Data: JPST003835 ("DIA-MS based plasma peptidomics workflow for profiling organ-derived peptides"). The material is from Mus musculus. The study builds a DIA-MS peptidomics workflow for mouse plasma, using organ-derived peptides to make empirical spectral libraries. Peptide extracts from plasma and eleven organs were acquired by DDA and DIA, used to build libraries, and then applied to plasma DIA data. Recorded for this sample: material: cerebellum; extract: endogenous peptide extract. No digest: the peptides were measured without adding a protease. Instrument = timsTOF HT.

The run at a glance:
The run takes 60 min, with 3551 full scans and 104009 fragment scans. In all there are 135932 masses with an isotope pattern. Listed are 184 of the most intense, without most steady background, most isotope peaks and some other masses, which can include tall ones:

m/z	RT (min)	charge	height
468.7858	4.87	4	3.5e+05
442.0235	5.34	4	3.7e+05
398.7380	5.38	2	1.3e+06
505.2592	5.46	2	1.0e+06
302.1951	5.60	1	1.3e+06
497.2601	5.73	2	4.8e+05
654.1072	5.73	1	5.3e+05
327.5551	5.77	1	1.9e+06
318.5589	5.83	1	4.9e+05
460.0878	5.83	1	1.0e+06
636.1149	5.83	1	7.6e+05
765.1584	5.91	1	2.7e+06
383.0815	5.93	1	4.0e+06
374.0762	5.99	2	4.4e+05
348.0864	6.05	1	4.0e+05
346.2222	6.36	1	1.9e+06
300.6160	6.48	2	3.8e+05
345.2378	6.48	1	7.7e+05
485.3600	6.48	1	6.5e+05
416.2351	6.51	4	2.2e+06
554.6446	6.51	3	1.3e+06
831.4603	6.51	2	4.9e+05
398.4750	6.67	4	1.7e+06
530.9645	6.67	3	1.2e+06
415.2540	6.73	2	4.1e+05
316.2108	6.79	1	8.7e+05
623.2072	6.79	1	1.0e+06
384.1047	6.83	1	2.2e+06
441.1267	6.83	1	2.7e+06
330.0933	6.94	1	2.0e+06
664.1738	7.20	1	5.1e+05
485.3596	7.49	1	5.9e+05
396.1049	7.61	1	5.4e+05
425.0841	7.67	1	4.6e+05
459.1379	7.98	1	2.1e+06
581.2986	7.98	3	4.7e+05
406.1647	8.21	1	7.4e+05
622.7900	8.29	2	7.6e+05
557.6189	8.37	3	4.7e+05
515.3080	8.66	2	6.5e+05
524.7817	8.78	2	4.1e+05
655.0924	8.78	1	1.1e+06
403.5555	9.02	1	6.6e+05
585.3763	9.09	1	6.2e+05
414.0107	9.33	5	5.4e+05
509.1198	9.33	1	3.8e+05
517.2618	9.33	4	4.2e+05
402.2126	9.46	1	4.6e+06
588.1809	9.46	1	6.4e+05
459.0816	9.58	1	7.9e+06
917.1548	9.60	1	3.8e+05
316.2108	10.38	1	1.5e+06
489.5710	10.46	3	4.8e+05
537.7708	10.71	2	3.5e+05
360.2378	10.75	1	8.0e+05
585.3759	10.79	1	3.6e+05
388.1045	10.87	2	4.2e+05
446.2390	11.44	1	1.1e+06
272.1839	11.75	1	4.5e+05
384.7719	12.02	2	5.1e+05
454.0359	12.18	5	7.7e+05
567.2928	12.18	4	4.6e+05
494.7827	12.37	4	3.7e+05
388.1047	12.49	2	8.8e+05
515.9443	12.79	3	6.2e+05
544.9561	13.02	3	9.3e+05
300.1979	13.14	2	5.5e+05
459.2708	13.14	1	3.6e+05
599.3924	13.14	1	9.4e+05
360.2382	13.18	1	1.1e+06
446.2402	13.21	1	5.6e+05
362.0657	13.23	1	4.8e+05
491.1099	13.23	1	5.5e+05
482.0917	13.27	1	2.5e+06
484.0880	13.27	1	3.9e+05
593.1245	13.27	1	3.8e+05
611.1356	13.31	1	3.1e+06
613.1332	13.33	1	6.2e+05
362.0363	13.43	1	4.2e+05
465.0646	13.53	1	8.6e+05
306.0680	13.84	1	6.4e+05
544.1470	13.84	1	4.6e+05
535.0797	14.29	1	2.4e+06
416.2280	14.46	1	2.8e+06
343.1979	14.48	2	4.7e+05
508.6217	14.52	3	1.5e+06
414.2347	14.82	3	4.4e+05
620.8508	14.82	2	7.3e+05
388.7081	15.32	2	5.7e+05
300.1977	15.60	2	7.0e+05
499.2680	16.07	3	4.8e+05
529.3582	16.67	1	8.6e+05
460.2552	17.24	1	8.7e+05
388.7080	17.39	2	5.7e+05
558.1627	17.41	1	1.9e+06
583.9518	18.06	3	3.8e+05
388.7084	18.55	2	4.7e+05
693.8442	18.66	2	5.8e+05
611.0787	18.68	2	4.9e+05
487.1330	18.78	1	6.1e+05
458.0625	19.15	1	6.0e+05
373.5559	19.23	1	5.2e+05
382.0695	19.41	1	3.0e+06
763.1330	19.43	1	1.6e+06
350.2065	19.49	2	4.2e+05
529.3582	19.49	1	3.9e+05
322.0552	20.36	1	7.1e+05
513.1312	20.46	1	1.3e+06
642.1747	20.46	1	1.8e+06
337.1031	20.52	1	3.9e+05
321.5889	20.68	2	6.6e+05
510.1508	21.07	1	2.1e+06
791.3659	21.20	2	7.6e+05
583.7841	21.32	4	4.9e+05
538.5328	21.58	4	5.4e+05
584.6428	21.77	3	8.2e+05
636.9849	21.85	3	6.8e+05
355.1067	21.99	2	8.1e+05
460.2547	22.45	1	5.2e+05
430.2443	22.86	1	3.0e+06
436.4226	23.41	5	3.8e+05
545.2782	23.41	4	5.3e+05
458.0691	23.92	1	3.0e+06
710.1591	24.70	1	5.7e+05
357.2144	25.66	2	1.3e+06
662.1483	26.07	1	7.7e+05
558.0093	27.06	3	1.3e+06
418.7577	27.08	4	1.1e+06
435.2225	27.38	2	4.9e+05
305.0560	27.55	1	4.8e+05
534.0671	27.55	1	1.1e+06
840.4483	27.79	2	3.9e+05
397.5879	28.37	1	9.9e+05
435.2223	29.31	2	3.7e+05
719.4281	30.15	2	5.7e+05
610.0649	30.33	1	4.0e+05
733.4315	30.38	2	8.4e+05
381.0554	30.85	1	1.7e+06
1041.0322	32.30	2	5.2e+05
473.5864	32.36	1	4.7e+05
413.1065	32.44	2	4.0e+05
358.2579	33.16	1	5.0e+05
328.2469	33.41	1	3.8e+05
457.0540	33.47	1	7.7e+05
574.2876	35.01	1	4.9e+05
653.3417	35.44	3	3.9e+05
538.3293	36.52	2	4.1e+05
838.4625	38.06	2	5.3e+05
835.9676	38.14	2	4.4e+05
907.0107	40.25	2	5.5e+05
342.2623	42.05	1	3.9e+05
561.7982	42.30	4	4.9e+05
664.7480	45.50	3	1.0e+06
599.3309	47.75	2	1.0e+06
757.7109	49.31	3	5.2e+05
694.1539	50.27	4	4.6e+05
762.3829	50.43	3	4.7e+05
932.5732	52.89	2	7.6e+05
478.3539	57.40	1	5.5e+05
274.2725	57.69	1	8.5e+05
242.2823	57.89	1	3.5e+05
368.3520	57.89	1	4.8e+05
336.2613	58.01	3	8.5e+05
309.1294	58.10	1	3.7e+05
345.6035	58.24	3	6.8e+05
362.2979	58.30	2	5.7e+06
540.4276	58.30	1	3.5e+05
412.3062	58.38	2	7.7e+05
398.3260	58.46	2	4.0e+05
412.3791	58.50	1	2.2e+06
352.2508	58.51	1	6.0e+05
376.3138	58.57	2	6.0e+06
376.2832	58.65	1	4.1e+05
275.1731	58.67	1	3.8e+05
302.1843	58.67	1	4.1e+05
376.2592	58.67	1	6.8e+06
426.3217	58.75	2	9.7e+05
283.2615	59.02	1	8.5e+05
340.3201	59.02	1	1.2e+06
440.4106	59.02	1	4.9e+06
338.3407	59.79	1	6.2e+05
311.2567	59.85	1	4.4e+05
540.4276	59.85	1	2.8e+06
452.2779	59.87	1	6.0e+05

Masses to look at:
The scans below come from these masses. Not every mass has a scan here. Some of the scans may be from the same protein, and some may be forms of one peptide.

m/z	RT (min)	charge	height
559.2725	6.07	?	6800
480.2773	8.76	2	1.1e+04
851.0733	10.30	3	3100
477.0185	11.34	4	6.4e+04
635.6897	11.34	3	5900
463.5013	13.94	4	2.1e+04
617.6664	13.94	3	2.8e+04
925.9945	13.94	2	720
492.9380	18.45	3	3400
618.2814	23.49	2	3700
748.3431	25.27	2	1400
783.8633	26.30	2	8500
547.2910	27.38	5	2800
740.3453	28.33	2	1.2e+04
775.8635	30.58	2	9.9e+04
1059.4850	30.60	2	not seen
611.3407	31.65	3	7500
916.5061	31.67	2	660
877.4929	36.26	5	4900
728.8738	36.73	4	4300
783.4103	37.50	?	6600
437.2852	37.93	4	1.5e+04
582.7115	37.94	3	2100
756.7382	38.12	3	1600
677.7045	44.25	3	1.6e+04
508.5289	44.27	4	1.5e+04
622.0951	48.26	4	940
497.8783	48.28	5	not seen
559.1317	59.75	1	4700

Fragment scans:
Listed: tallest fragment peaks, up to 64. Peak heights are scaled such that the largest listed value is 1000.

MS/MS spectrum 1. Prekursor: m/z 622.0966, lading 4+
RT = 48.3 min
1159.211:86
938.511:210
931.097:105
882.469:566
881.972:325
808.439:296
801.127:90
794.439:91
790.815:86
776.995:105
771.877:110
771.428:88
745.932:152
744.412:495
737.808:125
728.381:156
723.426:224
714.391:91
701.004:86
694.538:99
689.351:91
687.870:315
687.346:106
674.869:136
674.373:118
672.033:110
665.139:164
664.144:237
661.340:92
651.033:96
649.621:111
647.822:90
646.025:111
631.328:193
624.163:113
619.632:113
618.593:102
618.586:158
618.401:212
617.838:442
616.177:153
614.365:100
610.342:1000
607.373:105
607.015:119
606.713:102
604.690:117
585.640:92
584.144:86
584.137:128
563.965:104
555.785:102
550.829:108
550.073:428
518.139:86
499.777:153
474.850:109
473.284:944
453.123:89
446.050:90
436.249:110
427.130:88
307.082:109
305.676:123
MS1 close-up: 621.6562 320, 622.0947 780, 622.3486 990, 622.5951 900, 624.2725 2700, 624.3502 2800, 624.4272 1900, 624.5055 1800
Matched peaks: 473.284 (y4); 610.342 (y5); 305.676 (y5^2); 723.426 (y6); 499.777 (y8^2); 550.073 (y18^4); 631.328 (b10^2); 687.870 (b11^2); 744.412 (b12^2); 808.439 (b13^2); 881.972 (b14^2); 938.511 (b15^2); 617.838 (precursor-NH3^4); 882.469 (b14^2 iso1)
Best candidate: (ac)-MDNRKRLAYAIIQFLHGQLR
Confidence: highly likely
Source protein: Small glutamine-rich tetratricopeptide repeat-containing protein alpha (Sgta, Q8BJU0)

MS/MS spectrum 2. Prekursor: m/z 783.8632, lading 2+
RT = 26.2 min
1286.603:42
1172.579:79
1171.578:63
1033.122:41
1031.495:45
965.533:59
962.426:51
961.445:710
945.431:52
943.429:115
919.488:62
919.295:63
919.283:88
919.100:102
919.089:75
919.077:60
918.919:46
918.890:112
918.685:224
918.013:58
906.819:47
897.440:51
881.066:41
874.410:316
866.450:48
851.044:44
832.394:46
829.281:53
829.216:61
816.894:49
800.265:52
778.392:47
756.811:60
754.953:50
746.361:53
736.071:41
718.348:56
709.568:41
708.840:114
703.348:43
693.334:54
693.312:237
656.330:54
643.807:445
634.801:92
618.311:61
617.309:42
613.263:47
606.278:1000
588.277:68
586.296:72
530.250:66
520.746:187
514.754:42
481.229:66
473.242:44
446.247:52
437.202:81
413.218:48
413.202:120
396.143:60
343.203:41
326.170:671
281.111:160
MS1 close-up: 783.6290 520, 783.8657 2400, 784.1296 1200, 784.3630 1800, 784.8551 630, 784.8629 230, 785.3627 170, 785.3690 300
Matched peaks: 281.111 (y2); 396.143 (y3); 606.278 (y5); 693.312 (y6); 617.309 (b5); 746.361 (b6); 874.410 (b8); 961.445 (b9); 481.229 (b9^2); 1171.578 (b11); 586.296 (b11^2); 1286.603 (b12); 643.807 (b12^2); 588.277 (y5-H2O); 897.440 (b9-CH4SO); 943.429 (b9-H2O); 520.746 (b10-H2O^2); 634.801 (b12-H2O^2); 708.840 (b13-NH3^2); 326.170 (PLD internal); 413.202 (SPLD internal); 473.242 (PLDF internal); 1172.579 (b11 iso1)
Best candidate: ALM(ox)REEGASPLDFD
Confidence: highly likely
Source protein: Vesicle-fusing ATPase (Nsf, P46460)

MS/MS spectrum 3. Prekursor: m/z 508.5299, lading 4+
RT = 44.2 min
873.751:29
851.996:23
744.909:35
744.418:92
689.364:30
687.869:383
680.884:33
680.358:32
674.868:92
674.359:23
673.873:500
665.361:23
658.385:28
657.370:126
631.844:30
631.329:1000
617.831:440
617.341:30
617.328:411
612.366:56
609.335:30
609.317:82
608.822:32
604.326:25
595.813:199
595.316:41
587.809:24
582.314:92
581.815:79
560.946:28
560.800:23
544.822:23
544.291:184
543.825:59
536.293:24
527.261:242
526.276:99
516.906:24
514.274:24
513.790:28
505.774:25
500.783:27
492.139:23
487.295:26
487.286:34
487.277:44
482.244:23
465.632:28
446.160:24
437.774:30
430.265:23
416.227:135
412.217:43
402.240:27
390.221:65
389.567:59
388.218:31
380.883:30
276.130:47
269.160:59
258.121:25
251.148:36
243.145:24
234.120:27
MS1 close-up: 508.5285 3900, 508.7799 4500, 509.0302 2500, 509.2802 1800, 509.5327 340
Compared with scan 1, this peptide measures about 454.27 Da lighter. Recurring here: that scan's b10^2, b11^2 and b12^2. Shifted by that mass: that scan's y6 to 269.160 (y2 here).
Matched peaks: 269.160 (y2); 416.227 (y3); 544.291 (y4); 657.370 (y5); 514.274 (b8^2); 595.813 (b9^2); 631.329 (b10^2); 687.869 (b11^2); 744.418 (b12^2); 251.148 (y2-H2O); 526.276 (y4-H2O); 527.261 (y4-NH3); 505.774 (b8-NH3^2)
Best candidate: (ac)-MDNRKRLAYAIIQFLH
Confidence: highly likely
Source protein: Small glutamine-rich tetratricopeptide repeat-containing protein alpha (Sgta, Q8BJU0)

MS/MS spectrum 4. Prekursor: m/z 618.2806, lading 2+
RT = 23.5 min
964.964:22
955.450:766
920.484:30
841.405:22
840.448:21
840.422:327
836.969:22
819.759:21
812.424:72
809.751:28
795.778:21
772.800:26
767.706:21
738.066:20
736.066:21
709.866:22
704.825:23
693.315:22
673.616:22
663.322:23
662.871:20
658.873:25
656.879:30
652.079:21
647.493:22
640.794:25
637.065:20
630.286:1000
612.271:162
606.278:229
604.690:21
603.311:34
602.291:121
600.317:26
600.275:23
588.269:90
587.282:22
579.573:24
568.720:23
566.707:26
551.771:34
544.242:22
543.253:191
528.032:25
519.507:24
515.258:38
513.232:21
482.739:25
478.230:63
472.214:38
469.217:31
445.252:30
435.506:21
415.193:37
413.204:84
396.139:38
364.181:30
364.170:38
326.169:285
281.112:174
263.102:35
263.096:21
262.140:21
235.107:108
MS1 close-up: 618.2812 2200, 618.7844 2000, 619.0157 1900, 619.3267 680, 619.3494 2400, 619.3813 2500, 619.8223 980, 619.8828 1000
Against scan 2, this peptide measures about 331.17 Da lighter. Shared peaks include that scan's y2, y3, y5 and y6. Moved by the same mass: that scan's b6 to 415.193 (b3 here), b8 to 543.253 (b5 here), b9 to 630.286 (b6 here), b11 to 840.422 (b8 here), b12 to 955.450 (b9 here).
Matched peaks: 281.112 (y2); 396.139 (y3); 606.278 (y5); 693.315 (y6); 415.193 (b3); 472.214 (b4); 543.253 (b5); 630.286 (b6); 364.170 (b7^2); 840.422 (b8); 955.450 (b9); 478.230 (b9^2); 551.771 (b10^2); 263.102 (y2-H2O); 588.269 (y5-H2O); 612.271 (b6-H2O); 469.217 (b9-H2O^2); 515.258 (a5); 602.291 (a6); 812.424 (a8); 326.169 (PLD internal); 413.204 (SPLD internal)
Best candidate: REEGASPLDFD
Confidence: almost certain
Source protein: Vesicle-fusing ATPase (Nsf, P46460)

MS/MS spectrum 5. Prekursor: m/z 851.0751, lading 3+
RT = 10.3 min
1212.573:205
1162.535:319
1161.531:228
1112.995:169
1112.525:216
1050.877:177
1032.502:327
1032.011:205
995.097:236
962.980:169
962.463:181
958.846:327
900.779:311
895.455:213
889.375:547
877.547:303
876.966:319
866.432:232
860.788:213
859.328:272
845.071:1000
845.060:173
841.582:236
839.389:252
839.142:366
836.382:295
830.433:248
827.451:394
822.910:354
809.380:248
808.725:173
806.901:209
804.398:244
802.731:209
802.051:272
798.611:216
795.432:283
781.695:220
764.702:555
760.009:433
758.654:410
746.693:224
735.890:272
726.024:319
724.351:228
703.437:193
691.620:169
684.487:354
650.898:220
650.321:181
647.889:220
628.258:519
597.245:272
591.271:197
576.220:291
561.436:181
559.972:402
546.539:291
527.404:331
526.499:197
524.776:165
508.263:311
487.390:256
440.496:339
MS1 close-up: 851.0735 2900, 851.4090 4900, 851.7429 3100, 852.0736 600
Matched peaks: 628.258 (y5); 1161.531 (y20^2); 830.433 (b7); 508.263 (b9^2); 735.890 (b13^2); 962.463 (b17^2); 597.245 (y10-NH3^2); 845.071 (precursor-H2O^3)
Best candidate: KTVETRDGQVINETSQHHDDLE
Confidence: about even
Source protein: Vimentin (Vim, P20152), if the peptide is right

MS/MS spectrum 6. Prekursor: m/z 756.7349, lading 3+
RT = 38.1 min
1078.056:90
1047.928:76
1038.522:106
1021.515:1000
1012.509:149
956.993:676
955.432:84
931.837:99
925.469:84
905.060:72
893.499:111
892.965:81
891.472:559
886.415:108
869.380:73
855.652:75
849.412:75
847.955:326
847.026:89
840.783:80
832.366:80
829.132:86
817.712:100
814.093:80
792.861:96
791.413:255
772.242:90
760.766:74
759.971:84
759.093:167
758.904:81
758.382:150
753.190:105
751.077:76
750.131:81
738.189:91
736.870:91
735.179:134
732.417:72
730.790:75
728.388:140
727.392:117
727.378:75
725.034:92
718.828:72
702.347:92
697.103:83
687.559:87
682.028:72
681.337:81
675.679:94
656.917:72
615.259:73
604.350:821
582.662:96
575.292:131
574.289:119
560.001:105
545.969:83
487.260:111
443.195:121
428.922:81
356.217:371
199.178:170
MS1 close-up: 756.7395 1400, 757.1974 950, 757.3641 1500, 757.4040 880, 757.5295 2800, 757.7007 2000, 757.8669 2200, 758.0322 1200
Matched peaks: 604.350 (y9^2); 727.378 (y11^2); 791.413 (y12^2); 847.955 (y13^2); 891.472 (y14^2); 956.993 (y15^2); 1021.515 (y16^2); 1078.056 (y17^2); 356.217 (b3); 487.260 (b4); 574.289 (b5); 1012.509 (y16-H2O^2); 199.178 (a2)
Best candidate: LIEMSLQMDPEYRVRKFL
Confidence: highly likely
Source protein: Vesicle-fusing ATPase (Nsf, P46460)

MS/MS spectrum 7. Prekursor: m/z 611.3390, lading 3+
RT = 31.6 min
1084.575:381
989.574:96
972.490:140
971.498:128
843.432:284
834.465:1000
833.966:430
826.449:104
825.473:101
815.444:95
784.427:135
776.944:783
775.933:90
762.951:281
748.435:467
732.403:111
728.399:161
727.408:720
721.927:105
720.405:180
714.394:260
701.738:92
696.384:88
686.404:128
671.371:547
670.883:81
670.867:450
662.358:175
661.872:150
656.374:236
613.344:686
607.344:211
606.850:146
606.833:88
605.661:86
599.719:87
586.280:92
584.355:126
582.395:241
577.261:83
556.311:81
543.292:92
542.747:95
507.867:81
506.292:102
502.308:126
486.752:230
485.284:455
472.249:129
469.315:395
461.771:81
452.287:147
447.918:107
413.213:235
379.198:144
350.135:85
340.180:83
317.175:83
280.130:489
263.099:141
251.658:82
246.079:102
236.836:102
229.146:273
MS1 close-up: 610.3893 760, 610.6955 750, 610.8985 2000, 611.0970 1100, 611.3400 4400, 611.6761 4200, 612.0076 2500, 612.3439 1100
Matched peaks: 280.130 (y2); 379.198 (y3); 748.435 (y6); 989.574 (y8); 485.284 (b4); 613.344 (b5); 714.394 (b6); 843.432 (b7); 971.498 (b8); 1084.575 (b9); 606.833 (b10^2); 670.867 (b11^2); 727.408 (b12^2); 776.944 (b13^2); 833.966 (b14^2); 263.099 (y2-NH3); 696.384 (b6-H2O); 413.213 (b7-H2O^2); 662.358 (b11-NH3^2); 605.661 (precursor-NH3^3); 469.315 (KQLV internal); 671.371 (b11^2 iso1)
Best candidate: RQSLQTEQIKQLVNF
Confidence: almost certain
Source protein: Ankyrin repeat domain-containing protein 34B (Ankrd34b, Q3UUF8)

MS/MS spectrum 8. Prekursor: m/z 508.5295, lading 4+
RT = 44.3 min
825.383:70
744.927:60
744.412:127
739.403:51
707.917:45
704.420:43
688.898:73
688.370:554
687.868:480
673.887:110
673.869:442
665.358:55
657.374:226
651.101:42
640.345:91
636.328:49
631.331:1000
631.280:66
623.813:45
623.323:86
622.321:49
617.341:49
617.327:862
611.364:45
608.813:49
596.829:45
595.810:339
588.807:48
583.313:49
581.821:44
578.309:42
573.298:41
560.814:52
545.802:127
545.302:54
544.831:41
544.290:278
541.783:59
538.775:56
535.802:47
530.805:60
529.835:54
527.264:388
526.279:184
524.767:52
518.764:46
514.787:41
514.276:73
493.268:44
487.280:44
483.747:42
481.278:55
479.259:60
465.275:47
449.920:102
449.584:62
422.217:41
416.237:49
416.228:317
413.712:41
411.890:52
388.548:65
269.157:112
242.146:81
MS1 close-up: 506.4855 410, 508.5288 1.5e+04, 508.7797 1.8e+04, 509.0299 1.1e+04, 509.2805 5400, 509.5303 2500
The same precursor as scan 3 and at about the same time. The peaks in common include scan 3's b9^2, b10^2, b11^2, b12^2, y2, y3, y4 and y5.
Matched peaks: 269.157 (y2); 416.228 (y3); 544.290 (y4); 657.374 (y5); 422.217 (b6^2); 514.276 (b8^2); 595.810 (b9^2); 631.331 (b10^2); 687.868 (b11^2); 744.412 (b12^2); 526.279 (y4-H2O); 527.264 (y4-NH3); 640.345 (y5-NH3); 622.321 (b10-H2O^2); 688.370 (b11^2 iso1)
Best candidate: (ac)-MDNRKRLAYAIIQFLH
Confidence: almost certain
Source protein: Small glutamine-rich tetratricopeptide repeat-containing protein alpha (Sgta, Q8BJU0)

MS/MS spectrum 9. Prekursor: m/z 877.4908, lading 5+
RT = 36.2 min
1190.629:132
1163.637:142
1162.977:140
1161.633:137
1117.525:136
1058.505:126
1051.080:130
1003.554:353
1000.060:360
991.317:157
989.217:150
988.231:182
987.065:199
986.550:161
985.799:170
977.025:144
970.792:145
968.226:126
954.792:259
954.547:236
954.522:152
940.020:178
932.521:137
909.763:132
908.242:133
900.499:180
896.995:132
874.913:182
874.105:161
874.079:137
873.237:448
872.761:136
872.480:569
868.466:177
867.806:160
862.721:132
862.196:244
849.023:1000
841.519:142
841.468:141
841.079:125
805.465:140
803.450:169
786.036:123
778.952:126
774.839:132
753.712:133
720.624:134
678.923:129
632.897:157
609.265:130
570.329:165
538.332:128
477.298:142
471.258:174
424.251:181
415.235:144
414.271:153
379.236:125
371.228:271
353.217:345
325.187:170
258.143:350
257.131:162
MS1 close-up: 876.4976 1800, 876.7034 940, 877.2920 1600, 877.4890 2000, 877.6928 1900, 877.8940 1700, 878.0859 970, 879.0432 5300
Matched peaks: no ion series assigned
Best candidate: no peptide assigned

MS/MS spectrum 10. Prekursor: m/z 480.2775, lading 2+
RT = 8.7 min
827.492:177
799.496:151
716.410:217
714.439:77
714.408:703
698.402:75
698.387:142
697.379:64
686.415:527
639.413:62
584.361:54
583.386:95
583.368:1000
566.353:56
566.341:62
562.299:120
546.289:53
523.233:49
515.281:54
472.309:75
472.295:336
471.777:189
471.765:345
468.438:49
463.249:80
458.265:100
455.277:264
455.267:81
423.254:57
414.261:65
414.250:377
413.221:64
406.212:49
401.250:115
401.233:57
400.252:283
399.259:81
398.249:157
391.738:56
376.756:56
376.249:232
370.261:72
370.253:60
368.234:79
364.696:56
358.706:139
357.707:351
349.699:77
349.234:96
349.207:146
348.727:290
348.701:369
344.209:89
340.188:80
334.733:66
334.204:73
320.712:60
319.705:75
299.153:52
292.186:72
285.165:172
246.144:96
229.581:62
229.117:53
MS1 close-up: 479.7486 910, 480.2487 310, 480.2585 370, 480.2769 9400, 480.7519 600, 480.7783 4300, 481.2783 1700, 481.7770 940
Matched peaks: 246.144 (y2); 562.299 (y5); 285.165 (b2); 398.249 (b3); 455.277 (b4); 583.368 (b5); 292.186 (b5^2); 714.408 (b6); 357.707 (b6^2); 827.492 (b7); 414.250 (b7^2); 229.117 (y2-NH3); 566.341 (b5-NH3); 697.379 (b6-NH3); 348.701 (b6-H2O^2); 370.253 (a3); 686.415 (a6); 799.496 (a7); 471.765 (precursor-NH3^2)
Best candidate: RQIGKMLN
Confidence: almost certain
Source protein: Vesicle-fusing ATPase (Nsf, P46460)

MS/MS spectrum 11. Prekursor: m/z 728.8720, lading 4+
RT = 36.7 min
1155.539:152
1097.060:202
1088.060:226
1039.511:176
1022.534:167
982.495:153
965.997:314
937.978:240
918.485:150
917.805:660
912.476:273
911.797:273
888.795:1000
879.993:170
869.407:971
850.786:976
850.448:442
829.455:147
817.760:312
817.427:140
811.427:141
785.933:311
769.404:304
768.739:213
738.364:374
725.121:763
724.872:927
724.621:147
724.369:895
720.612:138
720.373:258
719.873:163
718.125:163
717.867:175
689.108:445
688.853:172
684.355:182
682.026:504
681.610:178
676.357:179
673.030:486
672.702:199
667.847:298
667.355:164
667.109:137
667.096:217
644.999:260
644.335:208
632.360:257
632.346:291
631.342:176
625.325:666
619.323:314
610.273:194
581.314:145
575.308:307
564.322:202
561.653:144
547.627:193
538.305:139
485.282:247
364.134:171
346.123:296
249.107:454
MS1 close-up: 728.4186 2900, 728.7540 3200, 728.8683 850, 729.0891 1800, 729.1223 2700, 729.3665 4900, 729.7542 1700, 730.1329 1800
Matched peaks: 869.407 (b7); 982.495 (b8); 1039.511 (b9); 724.369 (precursor-H2O^4); 724.621 (precursor-NH3^4)
Best candidate: M(ox)YGIIQFIGTSLLYWQLQLFGNYQ
Confidence: about even
Other contenders: YYRRTHTANERRRRGEMRDLFE [less likely]; MYGIIQFIGTSLLYW(ox)QLQLFGNYQ [less likely]
Source protein: Probable cation-transporting ATPase 13A5 (Atp13a5, Q3TYU2), if the peptide is right

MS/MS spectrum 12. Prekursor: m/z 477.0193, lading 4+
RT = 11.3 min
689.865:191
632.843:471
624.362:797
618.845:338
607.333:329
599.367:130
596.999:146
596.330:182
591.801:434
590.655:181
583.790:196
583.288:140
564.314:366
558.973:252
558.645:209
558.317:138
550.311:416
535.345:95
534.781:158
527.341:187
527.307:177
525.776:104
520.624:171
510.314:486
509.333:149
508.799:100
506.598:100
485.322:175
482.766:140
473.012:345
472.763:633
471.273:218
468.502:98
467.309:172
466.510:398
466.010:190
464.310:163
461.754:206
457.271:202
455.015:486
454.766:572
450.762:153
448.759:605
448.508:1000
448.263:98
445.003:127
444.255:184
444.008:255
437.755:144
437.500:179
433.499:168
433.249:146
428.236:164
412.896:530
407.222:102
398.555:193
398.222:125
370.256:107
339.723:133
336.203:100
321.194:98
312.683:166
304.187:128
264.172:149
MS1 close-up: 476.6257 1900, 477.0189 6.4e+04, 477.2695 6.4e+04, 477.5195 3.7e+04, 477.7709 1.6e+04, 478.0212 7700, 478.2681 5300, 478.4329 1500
Matched peaks: 321.194 (y5^2); 482.766 (y7^2); 591.801 (y9^2); 689.865 (y11^2); 527.341 (b4); 264.172 (b4^2); 471.273 (b8^2); 564.314 (b9^2); 632.843 (b10^2); 428.236 (y3-NH3); 527.307 (y4-NH3); 624.362 (y5-NH3); 312.683 (y5-NH3^2); 583.288 (y9-NH3^2); 509.333 (b4-H2O); 510.314 (b4-NH3); 304.187 (b5-NH3^2); 472.763 (precursor-NH3^4); 473.012 (precursor-NH3^4 iso1); 583.790 (y9-NH3^2 iso1)
Best candidate: TLRRPVSMWHPVRRN
Confidence: highly likely
Source protein: Synaptotagmin-12 (Syt12, Q920N7)

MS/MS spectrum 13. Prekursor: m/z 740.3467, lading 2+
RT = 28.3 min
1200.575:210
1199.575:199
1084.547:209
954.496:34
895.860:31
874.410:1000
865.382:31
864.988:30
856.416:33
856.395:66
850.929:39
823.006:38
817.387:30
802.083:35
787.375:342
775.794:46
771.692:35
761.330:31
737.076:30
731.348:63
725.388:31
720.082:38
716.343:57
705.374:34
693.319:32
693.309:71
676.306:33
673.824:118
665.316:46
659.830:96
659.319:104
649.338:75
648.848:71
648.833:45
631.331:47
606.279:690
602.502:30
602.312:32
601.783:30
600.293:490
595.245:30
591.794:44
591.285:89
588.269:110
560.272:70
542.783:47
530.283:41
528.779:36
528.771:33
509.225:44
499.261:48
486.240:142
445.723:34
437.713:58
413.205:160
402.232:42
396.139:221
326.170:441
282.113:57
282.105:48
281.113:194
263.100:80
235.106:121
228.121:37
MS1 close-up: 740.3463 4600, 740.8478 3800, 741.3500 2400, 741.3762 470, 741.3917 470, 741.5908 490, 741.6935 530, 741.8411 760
Against scan 4, this peptide measures about 244.13 Da heavier. The peaks in common include that scan's y2, y3, y5 and y6. Shifted by that mass, divided by the ion's charge: scan 4's b3 to 659.319 (b5 here), b4 to 716.343 (b6 here), b5 to 787.375 (b7 here), b6 to 874.410 (b8 here), b7^2 to 486.240 (b9^2 here).
Matched peaks: 281.113 (y2); 396.139 (y3); 509.225 (y4); 606.279 (y5); 693.309 (y6); 659.319 (b5); 716.343 (b6); 787.375 (b7); 874.410 (b8); 437.713 (b8^2); 486.240 (b9^2); 1084.547 (b10); 542.783 (b10^2); 1199.575 (b11); 600.293 (b11^2); 673.824 (b12^2); 263.100 (y2-H2O); 588.269 (y5-H2O); 856.395 (b8-H2O); 591.285 (b11-H2O^2); 665.316 (b12-NH3^2); 326.170 (PLD internal); 413.205 (SPLD internal); 1200.575 (b11 iso1)
Best candidate: LMREEGASPLDFD
Confidence: almost certain
Source protein: Vesicle-fusing ATPase (Nsf, P46460)

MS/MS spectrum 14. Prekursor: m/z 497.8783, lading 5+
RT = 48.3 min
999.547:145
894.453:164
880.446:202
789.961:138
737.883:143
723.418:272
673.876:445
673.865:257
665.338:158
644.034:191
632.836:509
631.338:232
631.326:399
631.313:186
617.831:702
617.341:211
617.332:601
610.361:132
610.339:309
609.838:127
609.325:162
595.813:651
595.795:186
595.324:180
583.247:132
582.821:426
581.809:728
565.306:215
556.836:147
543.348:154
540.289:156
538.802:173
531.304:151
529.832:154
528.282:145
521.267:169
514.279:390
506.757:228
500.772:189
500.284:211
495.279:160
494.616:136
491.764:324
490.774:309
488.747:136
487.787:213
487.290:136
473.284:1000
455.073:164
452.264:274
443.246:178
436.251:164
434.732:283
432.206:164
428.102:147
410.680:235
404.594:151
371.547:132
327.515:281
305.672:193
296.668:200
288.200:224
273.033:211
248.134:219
The same neutral mass as scan 1, at another charge and at about the same time. The peaks in common include that scan's b10^2, y4, y5, y5^2 and y6.
Matched peaks: 288.200 (y2); 473.284 (y4); 610.339 (y5); 305.672 (y5^2); 723.418 (y6); 514.279 (b8^2); 595.813 (b9^2); 631.326 (b10^2)
Best candidate: (ac)-MDNRKRLAYAIIQFLHGQLR
Confidence: highly likely
Source protein: Small glutamine-rich tetratricopeptide repeat-containing protein alpha (Sgta, Q8BJU0)

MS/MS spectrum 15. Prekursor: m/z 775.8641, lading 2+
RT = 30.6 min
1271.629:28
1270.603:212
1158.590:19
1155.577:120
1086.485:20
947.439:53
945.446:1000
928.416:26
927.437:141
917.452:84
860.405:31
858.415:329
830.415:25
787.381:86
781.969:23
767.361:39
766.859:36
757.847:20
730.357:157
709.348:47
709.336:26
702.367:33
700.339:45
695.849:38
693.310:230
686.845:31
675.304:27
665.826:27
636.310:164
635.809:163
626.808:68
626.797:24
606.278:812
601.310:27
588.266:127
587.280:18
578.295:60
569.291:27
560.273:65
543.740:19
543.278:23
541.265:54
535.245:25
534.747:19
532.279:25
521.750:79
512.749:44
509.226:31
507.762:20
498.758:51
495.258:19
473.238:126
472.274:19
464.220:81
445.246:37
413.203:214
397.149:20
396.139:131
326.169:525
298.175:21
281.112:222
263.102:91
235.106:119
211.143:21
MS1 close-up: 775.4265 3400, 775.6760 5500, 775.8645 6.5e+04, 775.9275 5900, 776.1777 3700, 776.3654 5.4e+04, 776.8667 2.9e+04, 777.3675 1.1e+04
Relative to scan 2, the neutral mass is about 16.00 Da lighter. The peaks in common include that scan's y2, y3, y5 and y6. Shifted by that mass: scan 2's b5 to 601.310, b6 to 730.357, b8 to 858.415, b9 to 945.446, b11 to 1155.577.
Matched peaks: 281.112 (y2); 396.139 (y3); 509.226 (y4); 606.278 (y5); 693.310 (y6); 472.274 (b4); 601.310 (b5); 730.357 (b6); 787.381 (b7); 858.415 (b8); 945.446 (b9); 521.750 (b10^2); 1155.577 (b11); 578.295 (b11^2); 1270.603 (b12); 635.809 (b12^2); 709.348 (b13^2); 263.102 (y2-H2O); 588.266 (y5-H2O); 675.304 (y6-H2O); 927.437 (b9-H2O); 928.416 (b9-NH3); 464.220 (b9-H2O^2); 512.749 (b10-H2O^2); 569.291 (b11-H2O^2); 626.808 (b12-H2O^2); 700.339 (b13-H2O^2); 830.415 (a8); 917.452 (a9); 766.859 (precursor-H2O^2); 767.361 (precursor-NH3^2); 211.143 (PL internal); 298.175 (SPL internal); 326.169 (PLD internal); 413.203 (SPLD internal); 473.238 (PLDF internal); 636.310 (b12^2 iso1)
Best candidate: ALMREEGASPLDFD
Confidence: almost certain
Source protein: Vesicle-fusing ATPase (Nsf, P46460)

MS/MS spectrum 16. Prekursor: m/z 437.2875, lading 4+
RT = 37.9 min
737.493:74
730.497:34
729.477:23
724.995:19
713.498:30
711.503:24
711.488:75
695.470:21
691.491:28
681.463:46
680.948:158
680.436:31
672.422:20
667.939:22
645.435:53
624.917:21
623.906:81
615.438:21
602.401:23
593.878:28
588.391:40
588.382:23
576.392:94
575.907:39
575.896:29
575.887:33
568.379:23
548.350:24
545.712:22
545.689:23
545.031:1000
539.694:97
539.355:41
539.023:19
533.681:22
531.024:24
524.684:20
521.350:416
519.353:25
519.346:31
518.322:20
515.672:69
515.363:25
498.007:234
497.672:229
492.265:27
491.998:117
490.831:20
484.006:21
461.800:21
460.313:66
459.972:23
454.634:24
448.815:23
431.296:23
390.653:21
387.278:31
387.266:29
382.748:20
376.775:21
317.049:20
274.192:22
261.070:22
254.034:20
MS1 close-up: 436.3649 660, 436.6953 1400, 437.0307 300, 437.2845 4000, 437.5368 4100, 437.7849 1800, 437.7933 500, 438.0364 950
Matched peaks: 274.192 (y2); 387.266 (y3); 515.363 (y4); 711.488 (y6); 490.831 (y8^2); 519.353 (y9^2); 575.896 (y10^2); 459.972 (y12^3); 497.672 (y13^3); 521.350 (y14^3); 545.031 (y15^3); 518.322 (b10^2); 680.436 (b13^2); 524.684 (b15^3); 645.435 (y11-NH3^2); 680.948 (y12-NH3^2); 737.493 (y13-NH3^2); 498.007 (y13^3 iso1)
Best candidate: (ac)-AAALARLGLRPVKLVR
Confidence: almost certain
Source protein: Large ribosomal subunit protein mL53 (Mrpl53, Q9D1H8)

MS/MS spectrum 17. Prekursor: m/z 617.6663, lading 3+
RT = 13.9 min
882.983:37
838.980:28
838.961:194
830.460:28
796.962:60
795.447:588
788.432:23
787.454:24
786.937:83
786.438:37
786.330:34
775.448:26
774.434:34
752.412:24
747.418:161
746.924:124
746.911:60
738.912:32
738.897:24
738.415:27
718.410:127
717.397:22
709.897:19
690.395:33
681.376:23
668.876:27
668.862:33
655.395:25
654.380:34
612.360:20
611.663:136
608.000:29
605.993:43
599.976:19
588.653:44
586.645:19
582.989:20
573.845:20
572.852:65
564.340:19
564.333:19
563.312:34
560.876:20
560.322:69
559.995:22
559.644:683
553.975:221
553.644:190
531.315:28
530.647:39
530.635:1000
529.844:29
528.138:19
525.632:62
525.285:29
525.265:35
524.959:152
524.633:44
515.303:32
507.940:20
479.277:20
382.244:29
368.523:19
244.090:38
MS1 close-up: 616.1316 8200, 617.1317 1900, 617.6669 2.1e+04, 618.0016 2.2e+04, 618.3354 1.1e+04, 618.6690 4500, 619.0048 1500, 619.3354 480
Matched peaks: 572.852 (y10^2); 654.380 (y11^2); 718.410 (y13^2); 746.924 (y14^2); 795.447 (y15^2); 530.635 (y15^3); 838.961 (y16^2); 559.644 (y16^3); 588.653 (y17^3); 564.333 (y10-NH3^2); 709.897 (y13-NH3^2); 738.415 (y14-NH3^2); 786.438 (y15-H2O^2); 786.937 (y15-NH3^2); 244.090 (b3-H2O); 611.663 (precursor-H2O^3); 738.912 (y14-NH3^2 iso1)
Best candidate: SSSPGGAYVTRSSAVRLR
Confidence: highly likely
Source protein: Vimentin (Vim, P20152)

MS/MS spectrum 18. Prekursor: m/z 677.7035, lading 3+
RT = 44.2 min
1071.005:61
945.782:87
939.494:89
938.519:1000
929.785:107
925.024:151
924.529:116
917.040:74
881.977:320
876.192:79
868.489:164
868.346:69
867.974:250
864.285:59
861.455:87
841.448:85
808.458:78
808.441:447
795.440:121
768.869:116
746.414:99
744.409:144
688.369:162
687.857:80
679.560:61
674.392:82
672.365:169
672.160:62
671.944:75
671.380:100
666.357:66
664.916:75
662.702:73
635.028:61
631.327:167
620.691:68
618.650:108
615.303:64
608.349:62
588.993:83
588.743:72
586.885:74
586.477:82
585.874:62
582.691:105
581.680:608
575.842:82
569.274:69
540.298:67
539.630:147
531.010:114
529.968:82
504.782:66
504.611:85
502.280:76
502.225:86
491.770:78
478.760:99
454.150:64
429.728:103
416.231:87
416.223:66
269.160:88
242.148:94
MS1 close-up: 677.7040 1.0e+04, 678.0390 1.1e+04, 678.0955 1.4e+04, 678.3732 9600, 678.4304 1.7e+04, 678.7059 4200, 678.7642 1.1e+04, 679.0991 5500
Same neutral mass as scan 8, at another charge and at about the same time. Recurring here: that scan's b10^2, b12^2, y2 and y3.
Matched peaks: 269.160 (y2); 416.231 (y3); 581.680 (y14^3); 478.760 (b7^2); 631.327 (b10^2); 744.409 (b12^2); 808.441 (b13^2); 881.977 (b14^2); 938.519 (b15^2); 939.494 (b7-NH3)
Best candidate: (ac)-MDNRKRLAYAIIQFLH
Confidence: highly likely
Source protein: Small glutamine-rich tetratricopeptide repeat-containing protein alpha (Sgta, Q8BJU0)

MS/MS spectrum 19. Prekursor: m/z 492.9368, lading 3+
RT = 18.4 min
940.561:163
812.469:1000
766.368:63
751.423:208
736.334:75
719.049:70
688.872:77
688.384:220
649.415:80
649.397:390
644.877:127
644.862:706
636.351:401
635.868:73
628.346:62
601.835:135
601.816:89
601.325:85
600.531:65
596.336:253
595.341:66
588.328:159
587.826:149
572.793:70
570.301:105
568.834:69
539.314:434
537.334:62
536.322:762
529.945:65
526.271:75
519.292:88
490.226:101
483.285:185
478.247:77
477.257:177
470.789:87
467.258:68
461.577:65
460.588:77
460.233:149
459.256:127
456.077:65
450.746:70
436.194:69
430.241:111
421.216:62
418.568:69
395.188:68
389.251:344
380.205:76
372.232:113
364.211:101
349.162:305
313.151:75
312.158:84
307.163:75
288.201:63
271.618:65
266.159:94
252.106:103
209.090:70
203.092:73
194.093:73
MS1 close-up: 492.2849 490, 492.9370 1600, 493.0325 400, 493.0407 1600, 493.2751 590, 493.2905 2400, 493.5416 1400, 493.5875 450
Matched peaks: 288.201 (y2); 389.251 (y3); 536.322 (y4); 649.397 (y5); 812.469 (y6); 940.561 (y7); 470.789 (y7^2); 539.314 (y8^2); 596.336 (y9^2); 644.862 (y10^2); 430.241 (y10^3); 688.384 (y11^2); 459.256 (y11^3); 519.292 (y4-NH3); 587.826 (y9-NH3^2); 636.351 (y10-NH3^2); 266.159 (HK internal); 349.162 (PNH internal); 380.205 (NHK internal); 436.194 (SPNH internal); 477.257 (PNHK internal); 588.328 (y9-NH3^2 iso1)
Best candidate: TSPNHKYIFTLR
Confidence: almost certain
Source protein: Vesicle-fusing ATPase (Nsf, P46460)

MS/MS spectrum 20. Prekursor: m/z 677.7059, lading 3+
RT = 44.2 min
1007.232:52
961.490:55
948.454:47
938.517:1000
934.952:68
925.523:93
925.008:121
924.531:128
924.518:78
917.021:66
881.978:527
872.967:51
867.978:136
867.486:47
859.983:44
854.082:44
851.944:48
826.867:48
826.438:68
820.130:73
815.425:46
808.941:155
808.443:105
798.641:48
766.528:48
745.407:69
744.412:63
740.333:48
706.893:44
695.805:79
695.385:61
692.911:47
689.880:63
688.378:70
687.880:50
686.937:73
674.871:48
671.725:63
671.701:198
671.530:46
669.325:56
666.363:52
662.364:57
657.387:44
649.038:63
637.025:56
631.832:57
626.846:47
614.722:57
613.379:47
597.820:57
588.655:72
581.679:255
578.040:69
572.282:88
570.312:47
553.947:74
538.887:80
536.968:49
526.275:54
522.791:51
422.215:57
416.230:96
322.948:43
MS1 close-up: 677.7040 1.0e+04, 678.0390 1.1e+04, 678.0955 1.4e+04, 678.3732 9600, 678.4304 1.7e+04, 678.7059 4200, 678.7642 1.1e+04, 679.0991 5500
Same neutral mass as scan 8, in a different charge state and at about the same time. Recurring here: scan 8's b6^2, b12^2 and y3.
Matched peaks: 416.230 (y3); 581.679 (y14^3); 422.215 (b6^2); 744.412 (b12^2); 808.443 (b13^2); 881.978 (b14^2); 938.517 (b15^2); 526.275 (y4-H2O); 872.967 (b14-H2O^2); 671.701 (precursor-H2O^3); 808.941 (b13^2 iso1)
Best candidate: (ac)-MDNRKRLAYAIIQFLH
Confidence: highly likely
Source protein: Small glutamine-rich tetratricopeptide repeat-containing protein alpha (Sgta, Q8BJU0)

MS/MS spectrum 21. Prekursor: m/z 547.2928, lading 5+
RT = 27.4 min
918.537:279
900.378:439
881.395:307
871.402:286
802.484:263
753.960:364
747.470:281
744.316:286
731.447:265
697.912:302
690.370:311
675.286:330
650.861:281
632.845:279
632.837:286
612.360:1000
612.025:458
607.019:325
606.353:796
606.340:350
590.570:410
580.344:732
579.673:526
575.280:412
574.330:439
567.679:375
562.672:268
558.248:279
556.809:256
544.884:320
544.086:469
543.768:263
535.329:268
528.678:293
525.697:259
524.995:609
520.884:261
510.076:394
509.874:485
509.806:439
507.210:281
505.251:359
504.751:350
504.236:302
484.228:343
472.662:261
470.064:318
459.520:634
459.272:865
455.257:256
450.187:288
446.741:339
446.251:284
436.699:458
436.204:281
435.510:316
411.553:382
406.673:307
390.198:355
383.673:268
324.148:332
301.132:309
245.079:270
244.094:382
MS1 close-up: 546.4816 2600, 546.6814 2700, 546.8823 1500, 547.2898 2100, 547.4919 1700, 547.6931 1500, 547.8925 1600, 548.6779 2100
Matched peaks: 390.198 (y3); 575.280 (y5); 579.673 (y15^3); 612.025 (y16^3); 675.286 (b5); 450.187 (b7^2); 244.094 (y2-H2O); 245.079 (y2-NH3); 558.248 (y5-NH3); 744.316 (b6-H2O); 612.360 (y16^3 iso1)
Best candidate: STWHYSHPPLLERLQALKNAKQD
Confidence: about even
Source protein: CAAX prenyl protease 1 homolog (Zmpste24, Q80W54), if the peptide is right

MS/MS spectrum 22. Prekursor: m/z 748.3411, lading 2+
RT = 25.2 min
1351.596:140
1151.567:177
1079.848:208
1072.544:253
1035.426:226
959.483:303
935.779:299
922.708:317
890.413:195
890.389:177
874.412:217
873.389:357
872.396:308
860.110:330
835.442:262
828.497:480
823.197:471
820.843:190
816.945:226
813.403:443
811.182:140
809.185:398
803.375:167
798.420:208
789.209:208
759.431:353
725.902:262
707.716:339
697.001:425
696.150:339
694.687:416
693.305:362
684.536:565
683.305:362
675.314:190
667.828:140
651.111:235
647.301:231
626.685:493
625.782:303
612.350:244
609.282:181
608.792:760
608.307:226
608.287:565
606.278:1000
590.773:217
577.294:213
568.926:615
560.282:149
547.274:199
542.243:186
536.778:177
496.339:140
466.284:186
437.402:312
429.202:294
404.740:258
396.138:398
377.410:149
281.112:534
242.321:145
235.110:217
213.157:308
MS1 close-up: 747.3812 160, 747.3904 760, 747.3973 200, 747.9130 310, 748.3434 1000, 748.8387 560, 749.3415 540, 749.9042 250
Compared with scan 13, the neutral mass is about 15.99 Da heavier. Recurring here: scan 13's y2, y3, y5 and y6. Moved by the same mass, divided by the ion's charge: scan 13's b5 to 675.314, b7 to 803.375, b8 to 890.413, b11^2 to 608.287.
Matched peaks: 281.112 (y2); 396.138 (y3); 606.278 (y5); 693.305 (y6); 675.314 (b5); 803.375 (b7); 890.413 (b8); 608.287 (b11^2); 609.282 (y11-H2O^2); 872.396 (b8-H2O); 873.389 (b8-NH3); 1151.567 (b11-CH4SO); 608.792 (b11^2 iso1)
Best candidate: LM(ox)REEGASPLDFD
Confidence: highly likely
Source protein: Vesicle-fusing ATPase (Nsf, P46460)

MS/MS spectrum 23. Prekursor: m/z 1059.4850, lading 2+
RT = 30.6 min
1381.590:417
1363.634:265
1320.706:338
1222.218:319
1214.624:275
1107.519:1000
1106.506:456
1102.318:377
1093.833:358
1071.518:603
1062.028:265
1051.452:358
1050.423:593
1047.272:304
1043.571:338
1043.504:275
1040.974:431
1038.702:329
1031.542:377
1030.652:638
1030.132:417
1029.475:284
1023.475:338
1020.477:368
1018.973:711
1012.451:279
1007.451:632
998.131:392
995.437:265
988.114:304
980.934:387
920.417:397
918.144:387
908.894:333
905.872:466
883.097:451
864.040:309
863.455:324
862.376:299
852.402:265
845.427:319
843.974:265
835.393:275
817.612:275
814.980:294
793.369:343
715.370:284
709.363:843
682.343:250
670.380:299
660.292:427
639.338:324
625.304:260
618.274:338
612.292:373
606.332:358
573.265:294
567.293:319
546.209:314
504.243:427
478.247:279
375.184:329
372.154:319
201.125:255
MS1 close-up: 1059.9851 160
Matched peaks: 567.293 (y5); 709.363 (y7); 1106.506 (y11); 201.125 (b2); 375.184 (b4); 1012.451 (b10); 1007.451 (y20-NH3^2); 504.243 (b5-H2O)
Best candidate: SLSSFSSMANPNADAAFRASS
Confidence: highly likely
Source protein: Adamts3 protein (Adamts3, B2RY45)

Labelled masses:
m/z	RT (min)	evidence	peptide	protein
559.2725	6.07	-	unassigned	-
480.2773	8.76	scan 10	RQIGKMLN	Nsf
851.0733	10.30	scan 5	KTVETRDGQVINETSQHHDDLE (uncertain)	Vim, if the peptide is right
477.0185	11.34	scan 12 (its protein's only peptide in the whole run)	TLRRPVSMWHPVRRN	Syt12 (rests on one peptide)
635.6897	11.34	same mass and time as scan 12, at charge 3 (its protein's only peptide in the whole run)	TLRRPVSMWHPVRRN	Syt12 (rests on one peptide)
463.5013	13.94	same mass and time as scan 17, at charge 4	SSSPGGAYVTRSSAVRLR	Vim
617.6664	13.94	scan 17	SSSPGGAYVTRSSAVRLR	Vim
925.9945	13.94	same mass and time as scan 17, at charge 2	SSSPGGAYVTRSSAVRLR	Vim
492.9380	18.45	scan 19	TSPNHKYIFTLR	Nsf
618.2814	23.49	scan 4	REEGASPLDFD	Nsf
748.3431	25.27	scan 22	LM(ox)REEGASPLDFD	Nsf
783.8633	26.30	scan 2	ALM(ox)REEGASPLDFD	Nsf
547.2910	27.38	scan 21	STWHYSHPPLLERLQALKNAKQD (uncertain)	Zmpste24, if the peptide is right
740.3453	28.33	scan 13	LMREEGASPLDFD	Nsf
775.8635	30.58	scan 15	ALMREEGASPLDFD	Nsf
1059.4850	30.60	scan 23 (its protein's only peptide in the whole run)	SLSSFSSMANPNADAAFRASS	Adamts3 (rests on one peptide)
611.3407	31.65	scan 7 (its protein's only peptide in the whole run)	RQSLQTEQIKQLVNF	Ankrd34b (rests on one peptide)
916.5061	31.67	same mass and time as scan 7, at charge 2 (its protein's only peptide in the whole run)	RQSLQTEQIKQLVNF	Ankrd34b (rests on one peptide)
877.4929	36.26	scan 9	unassigned	-
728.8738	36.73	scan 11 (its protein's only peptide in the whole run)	M(ox)YGIIQFIGTSLLYWQLQLFGNYQ (only a guess)	Atp13a5, if the peptide is right (rests on one peptide)
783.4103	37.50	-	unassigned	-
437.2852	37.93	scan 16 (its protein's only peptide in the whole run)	(ac)-AAALARLGLRPVKLVR	Mrpl53 (rests on one peptide)
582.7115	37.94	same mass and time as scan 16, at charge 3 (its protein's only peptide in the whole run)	(ac)-AAALARLGLRPVKLVR	Mrpl53 (rests on one peptide)
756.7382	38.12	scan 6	LIEMSLQMDPEYRVRKFL	Nsf
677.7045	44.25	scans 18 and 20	(ac)-MDNRKRLAYAIIQFLH	Sgta
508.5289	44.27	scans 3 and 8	(ac)-MDNRKRLAYAIIQFLH	Sgta
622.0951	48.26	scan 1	(ac)-MDNRKRLAYAIIQFLHGQLR	Sgta
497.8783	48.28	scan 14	(ac)-MDNRKRLAYAIIQFLHGQLR	Sgta
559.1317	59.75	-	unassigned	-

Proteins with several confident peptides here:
- Scans 1, 3, 8, 14, 18 and 20: 2 peptides of Small glutamine-rich tetratricopeptide repeat-containing protein alpha (Sgta, Q8BJU0). These scans cover residues 1-20 of its 315 residues.
- Scans 2, 4, 6, 10, 13, 15, 19 and 22: 6 peptides of Vesicle-fusing ATPase (Nsf, P46460). These scans cover residues 39-50, 271-278 and 713-744 of its 744 residues.